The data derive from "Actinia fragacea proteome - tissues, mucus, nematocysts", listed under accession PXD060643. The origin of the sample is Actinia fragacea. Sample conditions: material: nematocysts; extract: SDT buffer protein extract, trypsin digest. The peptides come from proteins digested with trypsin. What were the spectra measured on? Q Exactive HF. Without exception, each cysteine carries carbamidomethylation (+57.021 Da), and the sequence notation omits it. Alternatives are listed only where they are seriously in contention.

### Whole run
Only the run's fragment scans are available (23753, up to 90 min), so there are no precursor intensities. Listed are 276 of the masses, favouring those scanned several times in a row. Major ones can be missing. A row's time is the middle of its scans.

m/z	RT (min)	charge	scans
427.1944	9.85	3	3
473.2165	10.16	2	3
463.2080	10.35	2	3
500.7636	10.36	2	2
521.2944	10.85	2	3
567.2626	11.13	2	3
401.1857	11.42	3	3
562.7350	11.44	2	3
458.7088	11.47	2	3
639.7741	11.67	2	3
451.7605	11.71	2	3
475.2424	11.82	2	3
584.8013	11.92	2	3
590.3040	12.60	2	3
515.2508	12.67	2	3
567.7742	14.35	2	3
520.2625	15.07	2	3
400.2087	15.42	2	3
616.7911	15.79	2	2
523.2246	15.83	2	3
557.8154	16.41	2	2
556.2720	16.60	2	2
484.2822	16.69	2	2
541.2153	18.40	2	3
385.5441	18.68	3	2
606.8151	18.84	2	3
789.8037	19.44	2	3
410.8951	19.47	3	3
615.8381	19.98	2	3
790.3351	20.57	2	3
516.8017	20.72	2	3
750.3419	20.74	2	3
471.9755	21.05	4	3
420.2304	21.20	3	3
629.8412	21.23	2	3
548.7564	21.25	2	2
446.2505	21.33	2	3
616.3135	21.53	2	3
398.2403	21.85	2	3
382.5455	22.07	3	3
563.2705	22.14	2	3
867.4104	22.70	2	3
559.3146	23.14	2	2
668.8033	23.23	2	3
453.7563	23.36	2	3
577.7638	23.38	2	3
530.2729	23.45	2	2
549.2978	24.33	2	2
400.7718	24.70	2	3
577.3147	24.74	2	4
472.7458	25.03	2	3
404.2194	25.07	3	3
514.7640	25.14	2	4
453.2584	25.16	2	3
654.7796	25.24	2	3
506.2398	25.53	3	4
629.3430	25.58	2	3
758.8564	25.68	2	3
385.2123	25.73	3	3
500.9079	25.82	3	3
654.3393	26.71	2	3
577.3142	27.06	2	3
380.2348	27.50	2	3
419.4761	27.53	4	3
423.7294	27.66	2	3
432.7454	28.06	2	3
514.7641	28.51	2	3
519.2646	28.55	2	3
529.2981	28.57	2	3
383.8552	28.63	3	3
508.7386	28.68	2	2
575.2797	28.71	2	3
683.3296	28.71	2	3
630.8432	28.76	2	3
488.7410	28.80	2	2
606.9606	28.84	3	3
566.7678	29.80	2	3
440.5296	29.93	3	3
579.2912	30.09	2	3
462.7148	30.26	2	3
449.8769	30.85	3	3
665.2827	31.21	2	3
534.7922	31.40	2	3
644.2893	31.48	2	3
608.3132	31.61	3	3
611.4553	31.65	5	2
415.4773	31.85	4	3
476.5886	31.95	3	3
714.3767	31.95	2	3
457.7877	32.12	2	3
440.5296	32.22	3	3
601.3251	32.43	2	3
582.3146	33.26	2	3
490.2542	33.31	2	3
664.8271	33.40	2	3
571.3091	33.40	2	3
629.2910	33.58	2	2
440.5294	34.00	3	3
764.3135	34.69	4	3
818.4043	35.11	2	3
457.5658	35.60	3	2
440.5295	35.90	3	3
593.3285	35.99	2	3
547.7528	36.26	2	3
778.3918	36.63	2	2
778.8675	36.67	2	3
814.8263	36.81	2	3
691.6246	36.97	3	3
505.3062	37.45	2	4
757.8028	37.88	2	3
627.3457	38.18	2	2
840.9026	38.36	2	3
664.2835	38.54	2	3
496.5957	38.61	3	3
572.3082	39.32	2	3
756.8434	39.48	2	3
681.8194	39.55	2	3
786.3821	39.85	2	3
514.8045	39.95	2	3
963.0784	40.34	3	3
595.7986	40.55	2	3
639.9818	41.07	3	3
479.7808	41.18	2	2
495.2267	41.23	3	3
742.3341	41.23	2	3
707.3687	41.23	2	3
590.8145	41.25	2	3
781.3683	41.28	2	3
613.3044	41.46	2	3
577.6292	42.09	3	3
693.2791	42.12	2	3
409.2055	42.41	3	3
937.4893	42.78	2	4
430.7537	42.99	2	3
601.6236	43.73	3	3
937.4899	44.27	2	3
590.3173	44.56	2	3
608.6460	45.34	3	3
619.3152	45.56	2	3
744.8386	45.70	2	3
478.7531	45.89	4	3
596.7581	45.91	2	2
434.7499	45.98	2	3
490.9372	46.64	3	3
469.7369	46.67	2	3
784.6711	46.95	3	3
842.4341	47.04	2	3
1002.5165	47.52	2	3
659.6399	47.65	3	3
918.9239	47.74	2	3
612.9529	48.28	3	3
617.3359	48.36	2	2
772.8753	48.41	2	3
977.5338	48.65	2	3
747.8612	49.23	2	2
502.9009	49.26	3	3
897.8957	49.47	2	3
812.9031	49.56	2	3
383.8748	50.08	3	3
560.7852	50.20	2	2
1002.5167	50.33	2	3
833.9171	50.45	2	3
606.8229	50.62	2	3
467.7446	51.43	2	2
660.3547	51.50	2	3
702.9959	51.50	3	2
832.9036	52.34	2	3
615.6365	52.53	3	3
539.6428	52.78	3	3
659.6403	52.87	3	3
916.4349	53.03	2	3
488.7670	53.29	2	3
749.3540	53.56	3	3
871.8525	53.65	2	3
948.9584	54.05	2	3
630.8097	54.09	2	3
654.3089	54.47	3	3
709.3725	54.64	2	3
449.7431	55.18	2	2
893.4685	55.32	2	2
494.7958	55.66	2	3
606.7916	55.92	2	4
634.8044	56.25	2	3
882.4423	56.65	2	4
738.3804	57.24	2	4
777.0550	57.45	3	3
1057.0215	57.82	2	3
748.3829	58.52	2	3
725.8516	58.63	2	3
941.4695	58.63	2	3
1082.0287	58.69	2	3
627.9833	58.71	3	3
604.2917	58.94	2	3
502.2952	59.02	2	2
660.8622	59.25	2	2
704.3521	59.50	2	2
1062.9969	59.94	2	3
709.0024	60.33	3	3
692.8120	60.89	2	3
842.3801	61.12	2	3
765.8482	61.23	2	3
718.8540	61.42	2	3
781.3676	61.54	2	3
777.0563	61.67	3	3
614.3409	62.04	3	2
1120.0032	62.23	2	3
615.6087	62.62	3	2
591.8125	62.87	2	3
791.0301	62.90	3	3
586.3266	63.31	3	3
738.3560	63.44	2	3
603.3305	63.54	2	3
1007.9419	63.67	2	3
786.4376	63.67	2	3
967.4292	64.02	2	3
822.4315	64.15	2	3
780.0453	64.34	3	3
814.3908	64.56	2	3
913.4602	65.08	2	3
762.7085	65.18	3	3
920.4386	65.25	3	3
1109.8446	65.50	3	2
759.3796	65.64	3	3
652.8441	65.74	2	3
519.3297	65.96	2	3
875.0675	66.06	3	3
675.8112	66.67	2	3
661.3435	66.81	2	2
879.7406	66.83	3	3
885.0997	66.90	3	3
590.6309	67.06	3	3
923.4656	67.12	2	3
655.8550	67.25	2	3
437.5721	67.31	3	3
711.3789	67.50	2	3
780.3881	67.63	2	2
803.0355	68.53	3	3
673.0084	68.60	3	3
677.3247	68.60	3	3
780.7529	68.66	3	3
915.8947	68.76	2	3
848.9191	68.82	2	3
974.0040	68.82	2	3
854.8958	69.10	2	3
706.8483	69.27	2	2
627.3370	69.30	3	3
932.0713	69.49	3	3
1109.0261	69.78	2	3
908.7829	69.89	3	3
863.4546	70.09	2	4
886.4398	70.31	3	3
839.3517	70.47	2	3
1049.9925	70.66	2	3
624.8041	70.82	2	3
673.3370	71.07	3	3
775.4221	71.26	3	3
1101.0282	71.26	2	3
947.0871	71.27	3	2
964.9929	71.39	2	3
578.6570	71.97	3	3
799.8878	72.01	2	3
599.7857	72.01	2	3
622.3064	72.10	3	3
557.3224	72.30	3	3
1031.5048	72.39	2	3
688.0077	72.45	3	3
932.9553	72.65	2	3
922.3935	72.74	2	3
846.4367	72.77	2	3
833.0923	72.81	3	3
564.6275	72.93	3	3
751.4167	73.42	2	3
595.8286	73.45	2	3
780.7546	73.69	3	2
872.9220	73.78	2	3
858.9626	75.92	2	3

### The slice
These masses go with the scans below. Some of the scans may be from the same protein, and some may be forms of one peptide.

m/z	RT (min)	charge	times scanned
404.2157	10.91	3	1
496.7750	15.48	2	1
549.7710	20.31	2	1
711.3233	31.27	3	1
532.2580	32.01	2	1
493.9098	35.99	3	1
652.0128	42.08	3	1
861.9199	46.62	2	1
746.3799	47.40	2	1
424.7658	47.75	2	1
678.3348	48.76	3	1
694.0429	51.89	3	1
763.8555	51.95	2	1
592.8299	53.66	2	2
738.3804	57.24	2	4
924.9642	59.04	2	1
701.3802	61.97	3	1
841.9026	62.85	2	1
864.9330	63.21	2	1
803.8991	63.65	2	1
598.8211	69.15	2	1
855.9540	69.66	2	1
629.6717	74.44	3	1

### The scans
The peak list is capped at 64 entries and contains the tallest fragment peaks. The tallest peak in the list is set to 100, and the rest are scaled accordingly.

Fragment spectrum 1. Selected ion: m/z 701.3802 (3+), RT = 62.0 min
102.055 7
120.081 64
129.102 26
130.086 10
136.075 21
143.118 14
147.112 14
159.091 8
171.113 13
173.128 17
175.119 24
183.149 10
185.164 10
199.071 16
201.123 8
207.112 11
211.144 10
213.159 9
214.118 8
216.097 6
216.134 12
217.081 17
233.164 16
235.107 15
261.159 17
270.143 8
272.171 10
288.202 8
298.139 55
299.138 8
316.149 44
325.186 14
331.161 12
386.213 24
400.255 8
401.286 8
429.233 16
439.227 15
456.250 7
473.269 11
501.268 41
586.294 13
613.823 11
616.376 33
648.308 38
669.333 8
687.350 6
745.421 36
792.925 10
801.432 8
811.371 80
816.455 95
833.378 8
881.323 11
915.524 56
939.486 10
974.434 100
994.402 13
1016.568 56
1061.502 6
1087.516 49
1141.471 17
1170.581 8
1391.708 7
Fragment ions: y1 at 175.12; y2 at 288.20; y3 at 401.29; y5 at 616.38; y6 at 745.42; y7 at 816.46; y8 at 915.52; y9 at 1016.57; y14++ at 801.43; b2 at 216.13; b3 at 331.16; b5 at 501.27; b9 at 939.49; y14-NH3++ at 792.93; b11-NH3 at 1170.58; a5 at 473.27; internal PLN at 325.19; internal PLNN at 439.23; internal PLNNF at 586.29; E immonium at 102.06; F immonium at 120.08
Call: SKDAVPLNNFTVAESQILR
Confidence: 99%
Source protein: non-specific serine/threonine protein kinase (LOC116299811, A0A6P8IEL8, Actinia tenebrosa)

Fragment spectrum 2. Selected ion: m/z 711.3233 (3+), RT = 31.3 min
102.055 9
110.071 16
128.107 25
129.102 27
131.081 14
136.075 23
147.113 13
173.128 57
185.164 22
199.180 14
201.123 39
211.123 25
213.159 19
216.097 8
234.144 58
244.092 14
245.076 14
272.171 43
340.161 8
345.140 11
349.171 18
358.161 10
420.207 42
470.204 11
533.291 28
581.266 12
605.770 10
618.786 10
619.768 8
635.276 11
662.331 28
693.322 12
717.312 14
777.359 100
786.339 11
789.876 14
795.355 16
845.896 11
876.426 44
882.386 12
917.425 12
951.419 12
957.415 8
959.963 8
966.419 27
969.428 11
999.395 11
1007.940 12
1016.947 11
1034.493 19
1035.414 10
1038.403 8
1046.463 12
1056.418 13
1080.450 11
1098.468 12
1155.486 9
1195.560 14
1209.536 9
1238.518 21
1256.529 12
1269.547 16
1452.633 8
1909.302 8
Fragment ions: y1 at 147.11; y2 at 234.14; y3 at 349.17; y4 at 420.21; y5 at 533.29; y6 at 662.33; y7 at 777.36; y8 at 876.43; y10 at 1034.49; y14 at 1452.63; y18++ at 966.42; y19++ at 1016.95; b2 at 201.12; b7 at 795.36; b8 at 882.39; b9 at 969.43; b10 at 1098.47; b11 at 1155.49; b12 at 1256.53; y1-H2O at 129.10; y15-H2O++ at 786.34; y18-H2O++ at 957.42; y19-H2O++ at 1007.94; b9-H2O at 951.42; b10-H2O at 1080.45; b12-H2O at 1238.52; b12-H2O++ at 619.77; a2 at 173.13; internal DQ-CO at 216.10; internal DQ at 244.09; internal DE at 245.08; internal TDQ at 345.14; internal DEI at 358.16; E immonium at 102.06; H immonium at 110.07
Call: VTDQVHDSSEGTVDEIADSK
Confidence: 98%
Source protein: non-specific serine/threonine protein kinase (LOC116299811, A0A6P8IEL8, Actinia tenebrosa)

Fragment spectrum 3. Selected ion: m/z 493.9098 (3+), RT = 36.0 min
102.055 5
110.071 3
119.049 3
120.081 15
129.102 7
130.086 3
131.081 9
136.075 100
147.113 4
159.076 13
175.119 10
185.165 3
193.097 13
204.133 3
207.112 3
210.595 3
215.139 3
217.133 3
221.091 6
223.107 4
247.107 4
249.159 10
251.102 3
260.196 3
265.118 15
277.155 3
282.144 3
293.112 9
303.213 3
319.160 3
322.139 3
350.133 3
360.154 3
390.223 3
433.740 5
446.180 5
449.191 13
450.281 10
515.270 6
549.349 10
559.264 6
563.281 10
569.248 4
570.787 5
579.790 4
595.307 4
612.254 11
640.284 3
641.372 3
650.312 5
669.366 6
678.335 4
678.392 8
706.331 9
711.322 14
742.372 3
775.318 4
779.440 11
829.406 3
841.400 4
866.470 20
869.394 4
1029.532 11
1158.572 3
Fragment ions: y1 at 175.12; y2 at 303.21; y3 at 450.28; y4 at 549.35; y5 at 678.39; y6 at 779.44; y6++ at 390.22; y7 at 866.47; y7++ at 433.74; y8 at 1029.53; y8++ at 515.27; y9 at 1158.57; y9++ at 579.79; b2 at 159.08; b3 at 322.14; y3-NH3++ at 217.13; y9-H2O++ at 570.79; a2 at 131.08; internal GY-CO at 193.10; internal GY at 221.09; internal YS-CO at 223.11; internal YS at 251.10; internal YE-CO at 265.12; internal YE at 293.11; internal GYE at 350.13; E immonium at 102.06; F immonium at 120.08; Y immonium at 136.08
Call: TGYEYSTEVFKR
Confidence: 99%
Source protein: Alpha-adducin-like (LOC116291292, A0A6P8HNR1, Actinia tenebrosa)

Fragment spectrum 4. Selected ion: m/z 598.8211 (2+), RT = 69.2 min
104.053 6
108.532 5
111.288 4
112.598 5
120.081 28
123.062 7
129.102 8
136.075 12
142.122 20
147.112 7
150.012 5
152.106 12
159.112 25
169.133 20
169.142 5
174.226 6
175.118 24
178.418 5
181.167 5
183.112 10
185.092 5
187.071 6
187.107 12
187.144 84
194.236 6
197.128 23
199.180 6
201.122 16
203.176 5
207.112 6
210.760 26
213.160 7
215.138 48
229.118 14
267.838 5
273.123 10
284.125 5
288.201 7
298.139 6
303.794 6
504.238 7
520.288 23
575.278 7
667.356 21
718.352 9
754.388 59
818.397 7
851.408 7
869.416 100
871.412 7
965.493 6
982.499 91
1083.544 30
Fragment ions: y1 at 175.12; y2 at 288.20; y4 at 520.29; y5 at 667.36; y6 at 754.39; y7 at 869.42; y8 at 982.50; y9 at 1083.54; b2 at 215.14; y7-H2O at 851.41; b2-H2O at 197.13; a2 at 187.14; internal LD-CO at 201.12; internal LD at 229.12; M immonium at 104.05; F immonium at 120.08
Call: LTLDSFTMLR
Confidence: 99%
Source protein: non-specific serine/threonine protein kinase (LOC116299811, A0A6P8IEL8, Actinia tenebrosa)

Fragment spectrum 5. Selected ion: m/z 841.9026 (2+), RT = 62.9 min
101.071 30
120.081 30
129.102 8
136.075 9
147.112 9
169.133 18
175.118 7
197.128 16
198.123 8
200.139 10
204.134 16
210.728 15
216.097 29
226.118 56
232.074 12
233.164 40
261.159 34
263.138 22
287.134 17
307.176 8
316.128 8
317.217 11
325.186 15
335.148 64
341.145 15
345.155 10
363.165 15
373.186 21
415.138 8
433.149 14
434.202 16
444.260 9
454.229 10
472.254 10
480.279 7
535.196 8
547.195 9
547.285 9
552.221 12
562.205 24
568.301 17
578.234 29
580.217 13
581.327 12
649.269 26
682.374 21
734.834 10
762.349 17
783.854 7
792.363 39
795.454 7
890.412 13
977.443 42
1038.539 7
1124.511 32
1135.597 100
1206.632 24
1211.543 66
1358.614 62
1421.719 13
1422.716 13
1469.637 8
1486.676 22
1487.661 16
Fragment ions: y1 at 175.12; y2 at 335.15; y5 at 578.23; y6 at 649.27; y7 at 762.35; y8 at 890.41; y9 at 977.44; y10 at 1124.51; y11 at 1211.54; y12 at 1358.61; y13 at 1486.68; y14++ at 792.36; b2 at 197.13; b3 at 325.19; b4 at 472.25; y3-NH3 at 433.15; y13-NH3 at 1469.64; y13-H2O++ at 734.83; y14-NH3++ at 783.85; b3-H2O at 307.18; a2 at 169.13; a4 at 444.26; internal PQ-CO at 198.12; internal SQ at 216.10; internal PQ at 226.12; internal QFS-H2O at 345.16; internal QFS at 363.17; internal PQF at 373.19; Q immonium at 101.07; F immonium at 120.08
Call: VPQFSFSQLAGADCR
Confidence: 99%
Source protein: CAD protein-like isoform X1 (LOC116308028, A0A6P8J8Y9, Actinia tenebrosa)
Probably co-isolated: IFSQAPQDITTYLGK (2+, m/z 841.44): y1 at 147.11; y2 at 204.13; b2 at 261.16; y3 at 317.22; y4 at 480.28; b5 at 547.29; y5 at 581.33; y6 at 682.37; y7 at 795.45; y9 at 1038.54; y10 at 1135.60; y11 at 1206.63; y13 at 1421.72

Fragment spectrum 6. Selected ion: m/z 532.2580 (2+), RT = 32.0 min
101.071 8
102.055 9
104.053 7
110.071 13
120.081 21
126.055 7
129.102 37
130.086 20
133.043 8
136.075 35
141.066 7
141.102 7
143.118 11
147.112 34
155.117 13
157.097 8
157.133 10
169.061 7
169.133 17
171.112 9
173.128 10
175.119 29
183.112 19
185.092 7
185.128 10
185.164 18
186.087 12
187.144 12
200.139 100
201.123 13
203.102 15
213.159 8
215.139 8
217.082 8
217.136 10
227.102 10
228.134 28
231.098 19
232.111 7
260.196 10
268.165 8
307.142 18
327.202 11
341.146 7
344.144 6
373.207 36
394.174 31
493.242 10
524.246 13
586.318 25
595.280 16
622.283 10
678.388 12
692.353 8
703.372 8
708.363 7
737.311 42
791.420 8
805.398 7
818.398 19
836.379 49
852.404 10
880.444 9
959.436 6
Fragment ions: y1 at 147.11; y2 at 307.14; y3 at 394.17; y4 at 493.24; y5 at 622.28; y6 at 737.31; y7 at 836.38; b2 at 228.13; b3 at 327.20; y1-H2O at 129.10; y1-NH3 at 130.09; a2 at 200.14; internal VDE at 344.14; E immonium at 102.06; C(cam) immonium at 133.04
Call: NLVDEVSCK
Confidence: 99%
Source protein: CAD protein-like isoform X1 (LOC116308028, A0A6P8J8Y9, Actinia tenebrosa)
Probably co-isolated: IATAIAGYER (2+, m/z 532.79): y1 at 175.12; b2 at 185.13; y4 at 524.25; y5 at 595.28; y6 at 708.36; y8 at 880.44

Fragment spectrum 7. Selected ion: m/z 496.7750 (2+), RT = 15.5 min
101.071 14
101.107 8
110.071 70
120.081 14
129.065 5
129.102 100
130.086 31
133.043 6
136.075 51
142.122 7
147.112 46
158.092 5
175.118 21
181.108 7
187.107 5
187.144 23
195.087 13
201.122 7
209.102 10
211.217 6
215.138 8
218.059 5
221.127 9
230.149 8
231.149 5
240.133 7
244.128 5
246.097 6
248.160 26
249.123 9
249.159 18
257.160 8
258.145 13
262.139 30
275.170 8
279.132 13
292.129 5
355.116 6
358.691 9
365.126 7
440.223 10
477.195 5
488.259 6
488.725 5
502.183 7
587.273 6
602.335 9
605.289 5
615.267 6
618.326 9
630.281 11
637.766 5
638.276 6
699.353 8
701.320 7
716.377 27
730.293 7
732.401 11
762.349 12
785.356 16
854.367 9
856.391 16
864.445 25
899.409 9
Fragment ions: y1 at 147.11; y2 at 275.17; y4++ at 230.15; y7 at 864.45; b5 at 605.29; y1-H2O at 129.10; y1-NH3 at 130.09; y2-H2O at 257.16; y2-NH3 at 258.15; a1 at 101.11; precursor-NH3++ at 488.26; Q immonium at 101.07; F immonium at 120.08
Call: KFEEALQK
Confidence: 98%
Source protein: CAD protein-like isoform X1 (LOC116308028, A0A6P8J8Y9, Actinia tenebrosa)

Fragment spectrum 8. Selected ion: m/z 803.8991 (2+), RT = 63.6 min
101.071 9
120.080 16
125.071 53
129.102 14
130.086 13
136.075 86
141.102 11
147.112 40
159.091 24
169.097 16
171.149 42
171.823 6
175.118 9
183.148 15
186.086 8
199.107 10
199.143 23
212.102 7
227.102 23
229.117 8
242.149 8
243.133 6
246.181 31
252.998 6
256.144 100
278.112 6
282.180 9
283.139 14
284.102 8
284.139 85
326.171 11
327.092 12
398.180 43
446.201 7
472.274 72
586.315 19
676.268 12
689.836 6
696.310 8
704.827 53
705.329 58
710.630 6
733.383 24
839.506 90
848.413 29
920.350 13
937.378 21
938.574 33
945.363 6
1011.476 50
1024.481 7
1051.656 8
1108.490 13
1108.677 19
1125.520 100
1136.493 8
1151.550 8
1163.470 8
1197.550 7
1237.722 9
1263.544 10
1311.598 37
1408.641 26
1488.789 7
Fragment ions: y1 at 147.11; y2 at 246.18; y4 at 472.27; y5 at 586.32; y6 at 733.38; y7 at 848.41; y8 at 1011.48; y9 at 1125.52; y10 at 1311.60; y11 at 1408.64; y11++ at 704.83; b2 at 199.14; y1-H2O at 129.10; y1-NH3 at 130.09; y9-NH3 at 1108.49; y11-NH3++ at 696.31; a2 at 171.15; internal PE-CO at 199.11; internal NP at 212.10; internal PE at 227.10; internal EV at 229.12; internal PW-CO at 256.14; internal NY at 278.11; internal PW at 284.14; internal PEV at 326.17; internal PWN at 398.18; internal PWNYD at 676.27; F immonium at 120.08; Y immonium at 136.08; W immonium at 159.09; y11++ 13C at 705.33
Call: VVPWNYDFNPEVK
Confidence: 99%
Source protein: CAD protein-like isoform X1 (LOC116308028, A0A6P8J8Y9, Actinia tenebrosa)

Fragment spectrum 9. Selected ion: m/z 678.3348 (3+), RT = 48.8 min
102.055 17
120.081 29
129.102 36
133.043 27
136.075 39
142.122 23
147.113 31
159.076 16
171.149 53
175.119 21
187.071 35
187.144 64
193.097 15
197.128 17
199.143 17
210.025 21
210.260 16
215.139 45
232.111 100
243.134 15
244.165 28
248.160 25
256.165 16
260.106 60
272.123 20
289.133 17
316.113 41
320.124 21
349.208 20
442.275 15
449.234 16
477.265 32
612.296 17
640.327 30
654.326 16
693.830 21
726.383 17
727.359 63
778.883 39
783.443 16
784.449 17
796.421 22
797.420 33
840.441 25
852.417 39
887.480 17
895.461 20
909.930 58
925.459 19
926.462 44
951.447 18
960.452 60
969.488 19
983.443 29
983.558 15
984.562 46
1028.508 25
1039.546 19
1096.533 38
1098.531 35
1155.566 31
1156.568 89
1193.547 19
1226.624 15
Fragment ions: y1 at 147.11; y2 at 248.16; y3 at 349.21; y5 at 477.27; y6 at 640.33; y7 at 727.36; y8 at 840.44; y9 at 969.49; y10 at 1098.53; y11 at 1226.62; y12++ at 693.83; y15++ at 852.42; y16++ at 909.93; y17++ at 960.45; b2 at 215.14; b10 at 1193.55; y1-H2O at 129.10; y17-H2O++ at 951.45; b2-H2O at 197.13; a2 at 187.14; internal DFG at 320.12; E immonium at 102.06; F immonium at 120.08; C(cam) immonium at 133.04; Y immonium at 136.08
Call: ITDFGLCKEEISYGATTK
Confidence: 99%
Source protein: non-specific serine/threonine protein kinase (LOC116299811, A0A6P8IEL8, Actinia tenebrosa)

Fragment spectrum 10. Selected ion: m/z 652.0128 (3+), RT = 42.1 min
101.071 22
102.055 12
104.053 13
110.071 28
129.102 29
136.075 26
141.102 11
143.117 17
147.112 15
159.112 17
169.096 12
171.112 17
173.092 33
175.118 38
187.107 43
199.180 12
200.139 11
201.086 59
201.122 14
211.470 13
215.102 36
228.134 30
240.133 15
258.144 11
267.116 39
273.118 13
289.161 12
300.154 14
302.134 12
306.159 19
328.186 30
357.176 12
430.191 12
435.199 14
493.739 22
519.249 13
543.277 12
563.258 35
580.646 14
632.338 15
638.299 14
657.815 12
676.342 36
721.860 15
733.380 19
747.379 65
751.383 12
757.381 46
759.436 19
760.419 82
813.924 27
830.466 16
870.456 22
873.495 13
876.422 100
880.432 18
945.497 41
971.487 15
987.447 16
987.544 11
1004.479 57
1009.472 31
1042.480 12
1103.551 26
Fragment ions: y1 at 175.12; y2 at 289.16; y4 at 519.25; y5 at 632.34; y6 at 733.38; y8 at 971.49; y11++ at 657.82; y12++ at 721.86; y13++ at 757.38; y14++ at 813.92; y15+++ at 580.65; b2 at 215.10; b3 at 328.19; a2 at 187.11; E immonium at 102.06; H immonium at 110.07
Call: DVIIAKDEVTHTLTENR
Confidence: 99%
Source protein: non-specific serine/threonine protein kinase (LOC116299811, A0A6P8IEL8, Actinia tenebrosa)

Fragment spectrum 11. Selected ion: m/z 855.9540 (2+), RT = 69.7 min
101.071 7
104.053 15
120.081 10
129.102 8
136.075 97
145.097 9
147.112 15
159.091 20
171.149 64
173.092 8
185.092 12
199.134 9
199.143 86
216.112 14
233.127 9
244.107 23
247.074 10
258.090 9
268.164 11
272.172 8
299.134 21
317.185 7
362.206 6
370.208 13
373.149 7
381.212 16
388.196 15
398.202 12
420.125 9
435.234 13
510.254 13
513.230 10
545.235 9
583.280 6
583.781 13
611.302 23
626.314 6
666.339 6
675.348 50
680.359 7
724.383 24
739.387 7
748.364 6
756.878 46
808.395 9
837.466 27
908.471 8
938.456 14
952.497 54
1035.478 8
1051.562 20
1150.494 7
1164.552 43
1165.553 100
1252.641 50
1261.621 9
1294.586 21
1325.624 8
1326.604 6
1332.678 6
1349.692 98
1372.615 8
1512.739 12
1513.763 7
Fragment ions: y1 at 147.11; y3 at 381.21; y4 at 510.25; y5 at 611.30; y6 at 724.38; y7 at 837.47; y8 at 952.50; y9 at 1051.56; y11 at 1252.64; y12 at 1349.69; y12++ at 675.35; y13 at 1512.74; y13++ at 756.88; b2 at 199.14; b3 at 362.21; y1-H2O at 129.10; y12-H2O++ at 666.34; y13-NH3++ at 748.36; a2 at 171.15; internal PS at 185.09; internal PSN at 299.13; internal PSNV at 398.20; internal PSNVD at 513.23; internal PSNVDL at 626.31; F immonium at 120.08; Y immonium at 136.08
Call: VVYPSNVDLLTESFK
Confidence: 99%
Source protein: Leucine-rich repeat-containing protein 47-like (LOC116301796, A0A6P8IJ21, Actinia tenebrosa)
Probably co-isolated: TAGWEPCVEMLYPR (2+, m/z 854.90): b2 at 173.09; y2 at 272.17; y3 at 435.23; b5 at 545.24; y6 at 808.40; y9 at 1164.55

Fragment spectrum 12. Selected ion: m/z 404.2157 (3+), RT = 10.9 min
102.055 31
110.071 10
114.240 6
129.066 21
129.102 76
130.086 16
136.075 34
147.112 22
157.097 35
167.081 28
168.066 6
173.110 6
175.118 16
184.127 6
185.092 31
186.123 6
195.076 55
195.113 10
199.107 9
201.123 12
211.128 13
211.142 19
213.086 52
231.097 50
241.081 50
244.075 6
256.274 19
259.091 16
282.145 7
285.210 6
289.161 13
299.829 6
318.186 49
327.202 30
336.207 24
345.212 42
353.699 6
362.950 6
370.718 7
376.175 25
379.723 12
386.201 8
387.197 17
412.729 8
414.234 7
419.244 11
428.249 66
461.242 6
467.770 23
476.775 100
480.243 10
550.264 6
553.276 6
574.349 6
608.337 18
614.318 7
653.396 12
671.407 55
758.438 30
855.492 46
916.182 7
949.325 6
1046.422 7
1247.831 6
Fragment ions: y1 at 147.11; y3 at 345.21; y3++ at 173.11; y5 at 574.35; y6 at 671.41; y6++ at 336.21; y7 at 758.44; y7++ at 379.72; y8 at 855.49; y8++ at 428.25; y9++ at 476.78; y9+++ at 318.19; b2 at 259.09; y1-H2O at 129.10; y1-NH3 at 130.09; y3-H2O at 327.20; y6-H2O at 653.40; y7-H2O++ at 370.72; y8-H2O++ at 419.24; y9-H2O++ at 467.77; b2-H2O at 241.08; a1 at 102.06; a2 at 231.10; internal PS-CO at 157.10; internal PS-H2O at 167.08; internal PS at 185.09; internal PP at 195.11; internal PT at 199.11; internal PPS at 282.15; internal SPTK at 414.23; internal PPSPT at 480.24; internal PPSPTK at 608.34
Call: EEPPSPTKPTK
Confidence: 99%
Source protein: Alpha-adducin-like (LOC116291292, A0A6P8HNR1, Actinia tenebrosa)

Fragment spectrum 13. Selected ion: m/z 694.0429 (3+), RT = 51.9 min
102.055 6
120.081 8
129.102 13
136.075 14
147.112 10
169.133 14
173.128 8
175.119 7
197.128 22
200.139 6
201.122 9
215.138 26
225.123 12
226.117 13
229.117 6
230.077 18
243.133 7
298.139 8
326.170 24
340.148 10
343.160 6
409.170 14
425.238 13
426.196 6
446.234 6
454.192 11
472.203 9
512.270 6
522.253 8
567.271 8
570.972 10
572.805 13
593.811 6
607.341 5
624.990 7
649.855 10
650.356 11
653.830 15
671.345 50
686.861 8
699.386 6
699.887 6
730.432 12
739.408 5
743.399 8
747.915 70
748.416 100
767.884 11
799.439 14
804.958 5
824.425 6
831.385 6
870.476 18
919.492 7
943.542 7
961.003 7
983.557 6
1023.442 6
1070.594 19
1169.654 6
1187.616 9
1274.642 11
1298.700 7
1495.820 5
Fragment ions: y1 at 147.11; b6 at 671.35; b7 at 799.44; b10 at 1169.65; b11 at 1298.70; b11++ at 649.86; y1-H2O at 129.10; E immonium at 102.06; Y immonium at 136.08; b11++ 13C at 650.36
Call: ANWVISKELKEEVEYLK as its M+2 isotope
Confidence: 20%
Other possibilities: IESVTLTGSGRRSFNLGQR as its M+2 isotope (prob. 15%)
The fragments do not clearly separate these candidates.
Source protein: Poly [ADP-ribose] polymerase (LOC116301728, A0A6P8IJR9, Actinia tenebrosa), if the peptide is right

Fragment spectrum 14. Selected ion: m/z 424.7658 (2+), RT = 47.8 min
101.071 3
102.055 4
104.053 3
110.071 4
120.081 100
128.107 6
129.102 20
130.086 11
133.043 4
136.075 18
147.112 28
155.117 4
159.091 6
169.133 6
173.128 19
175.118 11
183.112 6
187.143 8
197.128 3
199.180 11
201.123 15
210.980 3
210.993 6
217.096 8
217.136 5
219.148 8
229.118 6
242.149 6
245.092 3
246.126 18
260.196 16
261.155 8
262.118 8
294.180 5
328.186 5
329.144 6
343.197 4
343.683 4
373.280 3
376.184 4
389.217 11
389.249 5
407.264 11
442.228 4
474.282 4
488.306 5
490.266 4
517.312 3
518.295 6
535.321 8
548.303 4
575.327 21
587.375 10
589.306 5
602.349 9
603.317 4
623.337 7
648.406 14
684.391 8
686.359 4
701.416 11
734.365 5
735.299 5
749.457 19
Fragment ions: y1 at 147.11; y2 at 260.20; y3 at 407.26; y4 at 535.32; y5 at 648.41; y6 at 749.46; b2 at 201.12; y1-H2O at 129.10; y1-NH3 at 130.09; y4-H2O at 517.31; y4-NH3 at 518.30; b2-H2O at 183.11; a2 at 173.13; internal IQ at 242.15; internal TIQ at 343.20; internal IQF at 389.22; internal TIQF at 490.27; Q immonium at 101.07; F immonium at 120.08
Call: VTIQFLK
Confidence: 99%
Source protein: Uncharacterized protein LOC116292809 (LOC116292809, A0A6P8HTS6, Actinia tenebrosa)
Probably co-isolated: FNVDIIK (2+, m/z 424.75): b2 at 262.12; y3 at 373.28; y4 at 488.31; y5 at 587.38; y6 at 701.42

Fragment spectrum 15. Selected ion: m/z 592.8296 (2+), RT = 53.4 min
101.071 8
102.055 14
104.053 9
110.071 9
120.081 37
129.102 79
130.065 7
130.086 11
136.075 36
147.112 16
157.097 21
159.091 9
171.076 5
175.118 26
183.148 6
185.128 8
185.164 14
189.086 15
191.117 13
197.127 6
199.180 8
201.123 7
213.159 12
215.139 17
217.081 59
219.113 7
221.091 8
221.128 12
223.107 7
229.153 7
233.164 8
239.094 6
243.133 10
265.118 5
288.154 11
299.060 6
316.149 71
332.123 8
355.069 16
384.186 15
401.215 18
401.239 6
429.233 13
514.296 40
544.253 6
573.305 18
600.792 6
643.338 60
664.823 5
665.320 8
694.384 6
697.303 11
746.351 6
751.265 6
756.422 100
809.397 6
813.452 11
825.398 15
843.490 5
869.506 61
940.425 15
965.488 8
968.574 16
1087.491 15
Fragment ions: none made
Call: no reliable match

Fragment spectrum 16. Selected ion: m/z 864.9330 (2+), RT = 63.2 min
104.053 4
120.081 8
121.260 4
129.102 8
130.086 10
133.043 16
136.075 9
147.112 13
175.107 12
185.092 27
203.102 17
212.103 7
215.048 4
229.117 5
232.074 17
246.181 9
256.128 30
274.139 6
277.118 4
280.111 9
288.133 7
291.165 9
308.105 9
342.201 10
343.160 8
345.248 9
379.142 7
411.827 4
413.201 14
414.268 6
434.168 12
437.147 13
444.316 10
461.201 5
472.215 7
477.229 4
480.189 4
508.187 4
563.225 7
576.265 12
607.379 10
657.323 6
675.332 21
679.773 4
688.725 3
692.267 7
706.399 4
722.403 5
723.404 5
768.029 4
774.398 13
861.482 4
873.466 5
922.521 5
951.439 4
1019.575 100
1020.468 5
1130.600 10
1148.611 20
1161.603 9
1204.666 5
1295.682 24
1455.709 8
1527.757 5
Fragment ions: y1 at 147.11; y2 at 246.18; y3 at 345.25; y4 at 444.32; y5 at 607.38; y6 at 722.40; y8 at 922.52; y9 at 1019.58; y10 at 1148.61; y11 at 1295.68; y12 at 1455.71; b2 at 203.10; b3 at 274.14; b4 at 434.17; y1-H2O at 129.10; y1-NH3 at 130.09; y10-H2O at 1130.60; b2-H2O at 185.09; b3-H2O at 256.13; b5-H2O at 563.23; b6-H2O at 692.27; a2 at 175.11; internal LD at 229.12; internal AC at 232.07; internal FE at 277.12; internal CF-CO at 280.11; internal CF at 308.11; internal ACF at 379.14; internal PSLD at 413.20; internal CFE at 437.15; internal FEPS at 461.20; internal DYVV at 477.23; internal TACF at 480.19; internal ACFE at 508.19; internal PSLDY at 576.27; internal PSLDYV at 675.33; F immonium at 120.08; C(cam) immonium at 133.04; Y immonium at 136.08
Call: TTACFEPSLDYVVVK
Confidence: 99%
Source protein: CAD protein-like isoform X1 (LOC116308028, A0A6P8J8Y9, Actinia tenebrosa)

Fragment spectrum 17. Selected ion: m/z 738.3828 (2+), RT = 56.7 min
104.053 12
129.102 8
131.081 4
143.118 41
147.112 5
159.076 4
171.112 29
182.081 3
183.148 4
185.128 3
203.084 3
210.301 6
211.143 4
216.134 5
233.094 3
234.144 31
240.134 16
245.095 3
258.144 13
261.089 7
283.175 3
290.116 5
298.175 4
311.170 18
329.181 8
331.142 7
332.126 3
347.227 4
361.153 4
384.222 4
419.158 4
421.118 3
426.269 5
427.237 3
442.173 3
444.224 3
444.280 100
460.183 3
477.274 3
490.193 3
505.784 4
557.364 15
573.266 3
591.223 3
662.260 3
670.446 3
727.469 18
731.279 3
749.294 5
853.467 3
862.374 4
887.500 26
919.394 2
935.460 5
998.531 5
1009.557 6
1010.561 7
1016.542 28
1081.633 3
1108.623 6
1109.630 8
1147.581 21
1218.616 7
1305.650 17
Fragment ions: y1 at 147.11; y2 at 234.14; y3 at 347.23; y4 at 444.28; y5 at 557.36; y6 at 670.45; y7 at 727.47; y8 at 887.50; y9 at 1016.54; y10 at 1147.58; y11 at 1218.62; y12 at 1305.65; b2 at 171.11; b3 at 258.14; b4 at 329.18; b7 at 749.29; b9 at 919.39; y1-H2O at 129.10; y2-H2O at 216.13; y4-H2O at 426.27; y9-H2O at 998.53; b3-H2O at 240.13; b4-H2O at 311.17; b7-H2O at 731.28; a2 at 143.12; internal SA-CO at 131.08; internal SA at 159.08; internal LP-CO at 183.15; internal AM at 203.08; internal LP at 211.14; internal ME-CO at 233.09; internal ME at 261.09; internal SAM at 290.12; internal PIS at 298.18; internal CGL at 331.14; internal AME at 332.13; internal SAME at 419.16; internal MEC at 421.12; internal CGLL at 444.22; internal ECGL at 460.18; M immonium at 104.05
Call: AVSAMECGLLPISK
Confidence: 99%
Source protein: Alpha-adducin-like (LOC116291292, A0A6P8HNR1, Actinia tenebrosa)

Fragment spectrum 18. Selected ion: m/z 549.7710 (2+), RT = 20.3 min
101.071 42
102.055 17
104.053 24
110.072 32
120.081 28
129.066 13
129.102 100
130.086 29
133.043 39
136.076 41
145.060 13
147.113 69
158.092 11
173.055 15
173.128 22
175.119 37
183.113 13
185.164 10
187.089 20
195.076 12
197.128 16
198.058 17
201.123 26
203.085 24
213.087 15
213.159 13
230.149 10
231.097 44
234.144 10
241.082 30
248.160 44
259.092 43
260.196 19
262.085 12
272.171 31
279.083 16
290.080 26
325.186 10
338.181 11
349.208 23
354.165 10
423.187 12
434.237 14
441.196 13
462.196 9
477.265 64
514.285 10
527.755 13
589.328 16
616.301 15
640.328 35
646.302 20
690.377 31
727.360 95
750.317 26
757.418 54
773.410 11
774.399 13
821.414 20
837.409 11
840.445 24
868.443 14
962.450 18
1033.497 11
Compared with scan 9, this peptide measures about 934.46 Da lighter. Recurring here: scan 9's y1, y2, y3, y5, y6, y7 and y8. Moved by the same mass: scan 9's b10 to 259.09 (b2 here).
Fragment ions: y1 at 147.11; y2 at 248.16; y3 at 349.21; y5 at 477.27; y6 at 640.33; y7 at 727.36; y8 at 840.45; b2 at 259.09; y1-H2O at 129.10; y1-NH3 at 130.09; y2-H2O at 230.15; b2-H2O at 241.08; b3-H2O at 354.17; b4-H2O at 441.20; a1 at 102.06; a2 at 231.10; Y immonium at 136.08
Call: EEISYGATTK
Confidence: 99%
Source protein: non-specific serine/threonine protein kinase (LOC116299811, A0A6P8IEL8, Actinia tenebrosa)

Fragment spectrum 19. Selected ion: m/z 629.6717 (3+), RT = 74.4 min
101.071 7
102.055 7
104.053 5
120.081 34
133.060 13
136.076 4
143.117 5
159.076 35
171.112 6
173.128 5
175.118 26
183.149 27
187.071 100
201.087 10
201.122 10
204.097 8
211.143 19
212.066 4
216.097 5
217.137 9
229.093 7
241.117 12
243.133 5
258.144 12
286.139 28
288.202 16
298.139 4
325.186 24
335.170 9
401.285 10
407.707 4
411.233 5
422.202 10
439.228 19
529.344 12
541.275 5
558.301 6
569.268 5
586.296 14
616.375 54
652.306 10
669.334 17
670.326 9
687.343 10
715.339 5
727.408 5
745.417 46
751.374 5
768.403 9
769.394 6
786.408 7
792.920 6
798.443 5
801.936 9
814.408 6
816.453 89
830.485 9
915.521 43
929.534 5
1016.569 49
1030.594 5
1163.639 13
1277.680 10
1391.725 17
Relative to scan 1, this peptide measures about 215.13 Da lighter. Shared peaks include that scan's y1, y2, y3, y5, y6, y7, y8 and y9. Moved by the same mass: that scan's b5 to 286.14 (b3 here).
Fragment ions: y1 at 175.12; y2 at 288.20; y3 at 401.29; y4 at 529.34; y5 at 616.38; y6 at 745.42; y7 at 816.45; y8 at 915.52; y9 at 1016.57; y10 at 1163.64; y11 at 1277.68; y12 at 1391.73; b2 at 187.07; b3 at 286.14; y6-H2O at 727.41; y7-H2O at 798.44; y14-NH3++ at 792.92; a2 at 159.08; a3 at 258.14; internal AV-CO at 143.12; internal AV at 171.11; internal TV-CO at 173.13; internal PL-CO at 183.15; internal AE at 201.09; internal TV at 201.12; internal PL at 211.14; internal SQ at 216.10; internal NN at 229.09; internal PLN at 325.19; internal PLNN at 439.23; internal PLNNF at 586.30; internal PLNNFT at 687.34; Q immonium at 101.07; E immonium at 102.06; F immonium at 120.08
Call: DAVPLNNFTVAESQILR
Confidence: 99%
Source protein: non-specific serine/threonine protein kinase (LOC116299811, A0A6P8IEL8, Actinia tenebrosa)

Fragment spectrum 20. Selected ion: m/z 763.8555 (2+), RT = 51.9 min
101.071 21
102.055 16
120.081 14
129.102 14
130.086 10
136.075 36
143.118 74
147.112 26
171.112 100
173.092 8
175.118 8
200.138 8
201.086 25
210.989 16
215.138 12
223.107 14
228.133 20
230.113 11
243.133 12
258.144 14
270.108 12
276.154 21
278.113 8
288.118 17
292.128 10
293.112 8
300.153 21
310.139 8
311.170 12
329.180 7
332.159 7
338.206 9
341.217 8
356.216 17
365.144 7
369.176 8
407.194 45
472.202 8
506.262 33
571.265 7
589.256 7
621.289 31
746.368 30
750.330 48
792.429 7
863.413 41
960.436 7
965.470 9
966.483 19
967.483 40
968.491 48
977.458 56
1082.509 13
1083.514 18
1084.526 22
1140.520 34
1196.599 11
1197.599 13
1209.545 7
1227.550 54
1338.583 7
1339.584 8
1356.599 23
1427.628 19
Fragment ions: y1 at 147.11; y2 at 276.15; y3 at 407.19; y4 at 506.26; y5 at 621.29; y6 at 750.33; y7 at 863.41; y8 at 977.46; y9 at 1140.52; y10 at 1227.55; y11 at 1356.60; y12 at 1427.63; b2 at 171.11; b3 at 300.15; y1-H2O at 129.10; y1-NH3 at 130.09; y2-H2O at 258.14; y8-NH3 at 960.44; y10-H2O at 1209.55; y11-H2O at 1338.58; b4-H2O at 369.18; a2 at 143.12; internal AE-CO at 173.09; internal NL-CO at 200.14; internal AE at 201.09; internal LE-CO at 215.14; internal NL at 228.13; internal LE at 243.13; internal AES-H2O at 270.11; internal YN at 278.11; internal AES at 288.12; internal SYN at 365.14; internal NLED at 472.20; E immonium at 102.06; Y immonium at 136.08; y11-H2O 13C at 1339.58
Call: VAESYNLEDVMEK
Confidence: 99%
Source protein: Kelch-like protein 12 isoform X1 (LOC116296844, A0A6P8HWP1, Actinia tenebrosa)

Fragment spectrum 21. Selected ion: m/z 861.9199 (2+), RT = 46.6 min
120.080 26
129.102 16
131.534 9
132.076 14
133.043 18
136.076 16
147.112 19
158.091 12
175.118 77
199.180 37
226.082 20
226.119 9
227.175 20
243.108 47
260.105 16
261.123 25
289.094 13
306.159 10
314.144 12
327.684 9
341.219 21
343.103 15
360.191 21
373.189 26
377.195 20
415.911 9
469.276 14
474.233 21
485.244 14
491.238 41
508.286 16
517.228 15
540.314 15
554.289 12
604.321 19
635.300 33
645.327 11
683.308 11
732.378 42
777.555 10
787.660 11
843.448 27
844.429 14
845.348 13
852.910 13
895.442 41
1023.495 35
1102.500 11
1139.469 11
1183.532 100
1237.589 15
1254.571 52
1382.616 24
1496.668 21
Fragment ions: y1 at 175.12; y2 at 306.16; y3 at 377.20; y4 at 491.24; y5 at 604.32; y6 at 732.38; y7 at 895.44; y8 at 1023.50; y9 at 1183.53; y10 at 1254.57; y11 at 1382.62; y12 at 1496.67; b2 at 227.18; b3 at 341.22; b4 at 469.28; b5 at 540.31; y1-NH3 at 158.09; b9-NH3 at 1102.50; a2 at 199.18; precursor-H2O++ at 852.91; internal NQ at 243.11; internal CQ at 289.09; internal NQA at 314.14; C(cam) immonium at 133.04; Y immonium at 136.08
Call: LLNQACQYQINAMR
Confidence: 99%
Source protein: Alpha-adducin-like (LOC116291292, A0A6P8HNR1, Actinia tenebrosa)

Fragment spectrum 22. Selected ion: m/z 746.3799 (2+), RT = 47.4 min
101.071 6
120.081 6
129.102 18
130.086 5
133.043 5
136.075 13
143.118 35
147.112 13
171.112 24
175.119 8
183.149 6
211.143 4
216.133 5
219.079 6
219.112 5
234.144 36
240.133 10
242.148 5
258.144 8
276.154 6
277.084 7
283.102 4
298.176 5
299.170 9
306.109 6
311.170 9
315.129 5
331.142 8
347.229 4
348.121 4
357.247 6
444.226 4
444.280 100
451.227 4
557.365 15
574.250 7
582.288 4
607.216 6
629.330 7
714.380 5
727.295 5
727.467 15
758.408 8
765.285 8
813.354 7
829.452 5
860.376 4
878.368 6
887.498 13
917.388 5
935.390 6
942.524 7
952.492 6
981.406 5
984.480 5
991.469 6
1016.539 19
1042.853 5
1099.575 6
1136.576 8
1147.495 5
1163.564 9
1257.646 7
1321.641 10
Relative to scan 17, this peptide measures about 15.99 Da heavier. The peaks in common include that scan's y1, y2, y3, y4, y5, y7, y8 and y9. Moved by the same mass: scan 17's b7 to 765.29, b9 to 935.39, y10 to 1163.56, y12 to 1321.64.
Fragment ions: y1 at 147.11; y2 at 234.14; y3 at 347.23; y4 at 444.28; y5 at 557.37; y7 at 727.47; y8 at 887.50; y9 at 1016.54; y10 at 1163.56; y10++ at 582.29; y12 at 1321.64; b2 at 171.11; b3 at 258.14; b7 at 765.29; b9 at 935.39; y1-H2O at 129.10; y1-NH3 at 130.09; y2-H2O at 216.13; y10-CH4SO at 1099.58; y12-CH4SO at 1257.65; b3-H2O at 240.13; b4-H2O at 311.17; b9-H2O at 917.39; b10-CH4SO at 984.48; a2 at 143.12; precursor-CH4SO++ at 714.38; internal LP-CO at 183.15; internal LP at 211.14; internal AM[Oxidation] at 219.08; internal M[Oxidation]E at 277.08; internal PIS at 298.18; internal SAM[Oxidation] at 306.11; internal CGL at 331.14; internal AM[Oxidation]E at 348.12; internal CGLL at 444.23; C(cam) immonium at 133.04
Call: AVSAM[Oxidation]ECGLLPISK
Confidence: 99%
Source protein: Alpha-adducin-like (LOC116291292, A0A6P8HNR1, Actinia tenebrosa)

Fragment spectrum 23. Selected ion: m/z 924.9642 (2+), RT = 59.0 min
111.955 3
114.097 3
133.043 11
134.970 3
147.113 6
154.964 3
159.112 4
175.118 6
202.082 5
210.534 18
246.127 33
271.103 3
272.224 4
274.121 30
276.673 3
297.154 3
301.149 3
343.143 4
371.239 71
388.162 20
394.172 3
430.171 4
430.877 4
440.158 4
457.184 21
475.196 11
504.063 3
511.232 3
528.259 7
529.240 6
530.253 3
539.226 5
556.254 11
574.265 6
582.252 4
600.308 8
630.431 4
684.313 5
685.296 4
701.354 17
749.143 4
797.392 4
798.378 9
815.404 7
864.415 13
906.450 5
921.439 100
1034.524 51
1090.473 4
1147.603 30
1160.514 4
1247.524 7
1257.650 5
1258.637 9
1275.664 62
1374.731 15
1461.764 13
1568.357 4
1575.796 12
Fragment ions: y1 at 175.12; y3 at 371.24; y6 at 600.31; y7 at 701.35; y8 at 864.42; y9 at 921.44; y10 at 1034.52; y11 at 1147.60; y12 at 1275.66; y13 at 1374.73; y14 at 1461.76; y15 at 1575.80; b2 at 274.12; b3 at 388.16; b4 at 475.20; b5 at 574.27; b7 at 815.40; y12-H2O at 1257.65; y12-NH3 at 1258.64; b4-H2O at 457.18; b5-H2O at 556.25; b6-H2O at 684.31; b6-NH3 at 685.30; b7-H2O at 797.39; b7-NH3 at 798.38; a1 at 133.04; a2 at 246.13; internal NS at 202.08; internal NSV at 301.15
Call: CLNSVQLIGYTGGDPVR
Confidence: 99%
Source protein: Single-stranded DNA-binding protein, mitochondrial-like (LOC116289394, A0A6P8HAI7, Actinia tenebrosa)

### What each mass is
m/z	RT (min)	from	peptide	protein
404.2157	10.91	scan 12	EEPPSPTKPTK	Alpha-adducin-like (A0A6P8HNR1)
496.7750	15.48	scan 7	KFEEALQK	CAD protein-like isoform X1 (A0A6P8J8Y9)
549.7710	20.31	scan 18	EEISYGATTK	non-specific serine/threonine protein kinase (A0A6P8IEL8)
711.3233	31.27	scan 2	VTDQVHDSSEGTVDEIADSK	non-specific serine/threonine protein kinase (A0A6P8IEL8)
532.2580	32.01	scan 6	NLVDEVSCK	CAD protein-like isoform X1 (A0A6P8J8Y9)
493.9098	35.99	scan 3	TGYEYSTEVFKR	Alpha-adducin-like (A0A6P8HNR1)
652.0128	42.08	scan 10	DVIIAKDEVTHTLTENR	non-specific serine/threonine protein kinase (A0A6P8IEL8)
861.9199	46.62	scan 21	LLNQACQYQINAMR	Alpha-adducin-like (A0A6P8HNR1)
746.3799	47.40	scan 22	AVSAM[Oxidation]ECGLLPISK	Alpha-adducin-like (A0A6P8HNR1)
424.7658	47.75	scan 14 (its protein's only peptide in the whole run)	VTIQFLK	Uncharacterized protein LOC116292809 (A0A6P8HTS6) (rests on one peptide)
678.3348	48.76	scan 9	ITDFGLCKEEISYGATTK	non-specific serine/threonine protein kinase (A0A6P8IEL8)
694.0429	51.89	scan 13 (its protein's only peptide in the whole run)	ANWVISKELKEEVEYLK as its M+2 isotope (only a guess)	Poly [ADP-ribose] polymerase (A0A6P8IJR9), if the peptide is right (rests on one peptide)
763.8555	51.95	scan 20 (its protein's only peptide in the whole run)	VAESYNLEDVMEK	Kelch-like protein 12 isoform X1 (A0A6P8HWP1) (rests on one peptide)
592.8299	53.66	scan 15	unknown	-
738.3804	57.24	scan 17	AVSAMECGLLPISK	Alpha-adducin-like (A0A6P8HNR1)
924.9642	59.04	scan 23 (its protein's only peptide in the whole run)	CLNSVQLIGYTGGDPVR	Single-stranded DNA-binding protein, mitochondrial-like (A0A6P8HAI7) (rests on one peptide)
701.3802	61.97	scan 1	SKDAVPLNNFTVAESQILR	non-specific serine/threonine protein kinase (A0A6P8IEL8)
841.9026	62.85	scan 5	VPQFSFSQLAGADCR	CAD protein-like isoform X1 (A0A6P8J8Y9)
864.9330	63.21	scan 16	TTACFEPSLDYVVVK	CAD protein-like isoform X1 (A0A6P8J8Y9)
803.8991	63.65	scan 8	VVPWNYDFNPEVK	CAD protein-like isoform X1 (A0A6P8J8Y9)
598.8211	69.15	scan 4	LTLDSFTMLR	non-specific serine/threonine protein kinase (A0A6P8IEL8)
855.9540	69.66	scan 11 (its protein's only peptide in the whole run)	VVYPSNVDLLTESFK	Leucine-rich repeat-containing protein 47-like (A0A6P8IJ21) (rests on one peptide)
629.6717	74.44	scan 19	DAVPLNNFTVAESQILR	non-specific serine/threonine protein kinase (A0A6P8IEL8)

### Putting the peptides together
- Scans 1, 2, 4, 9, 10, 18 and 19: 7 peptides of non-specific serine/threonine protein kinase (LOC116299811, A0A6P8IEL8, Actinia tenebrosa). These scans cover residues 49-67, 109-138, 168-184 and 273-290 of its 464 residues.
- Scans 3, 12, 17, 21 and 22: 4 peptides of Alpha-adducin-like (LOC116291292, A0A6P8HNR1, Actinia tenebrosa). These scans cover residues 232-245, 305-318 and 371-393 of its 592 residues.
- Scans 5, 6, 7, 8 and 16: 5 peptides of CAD protein-like isoform X1 (LOC116308028, A0A6P8J8Y9, Actinia tenebrosa). These scans cover residues 179-187, 224-236, 752-766, 798-805 and 1308-1322 of its 2287 residues.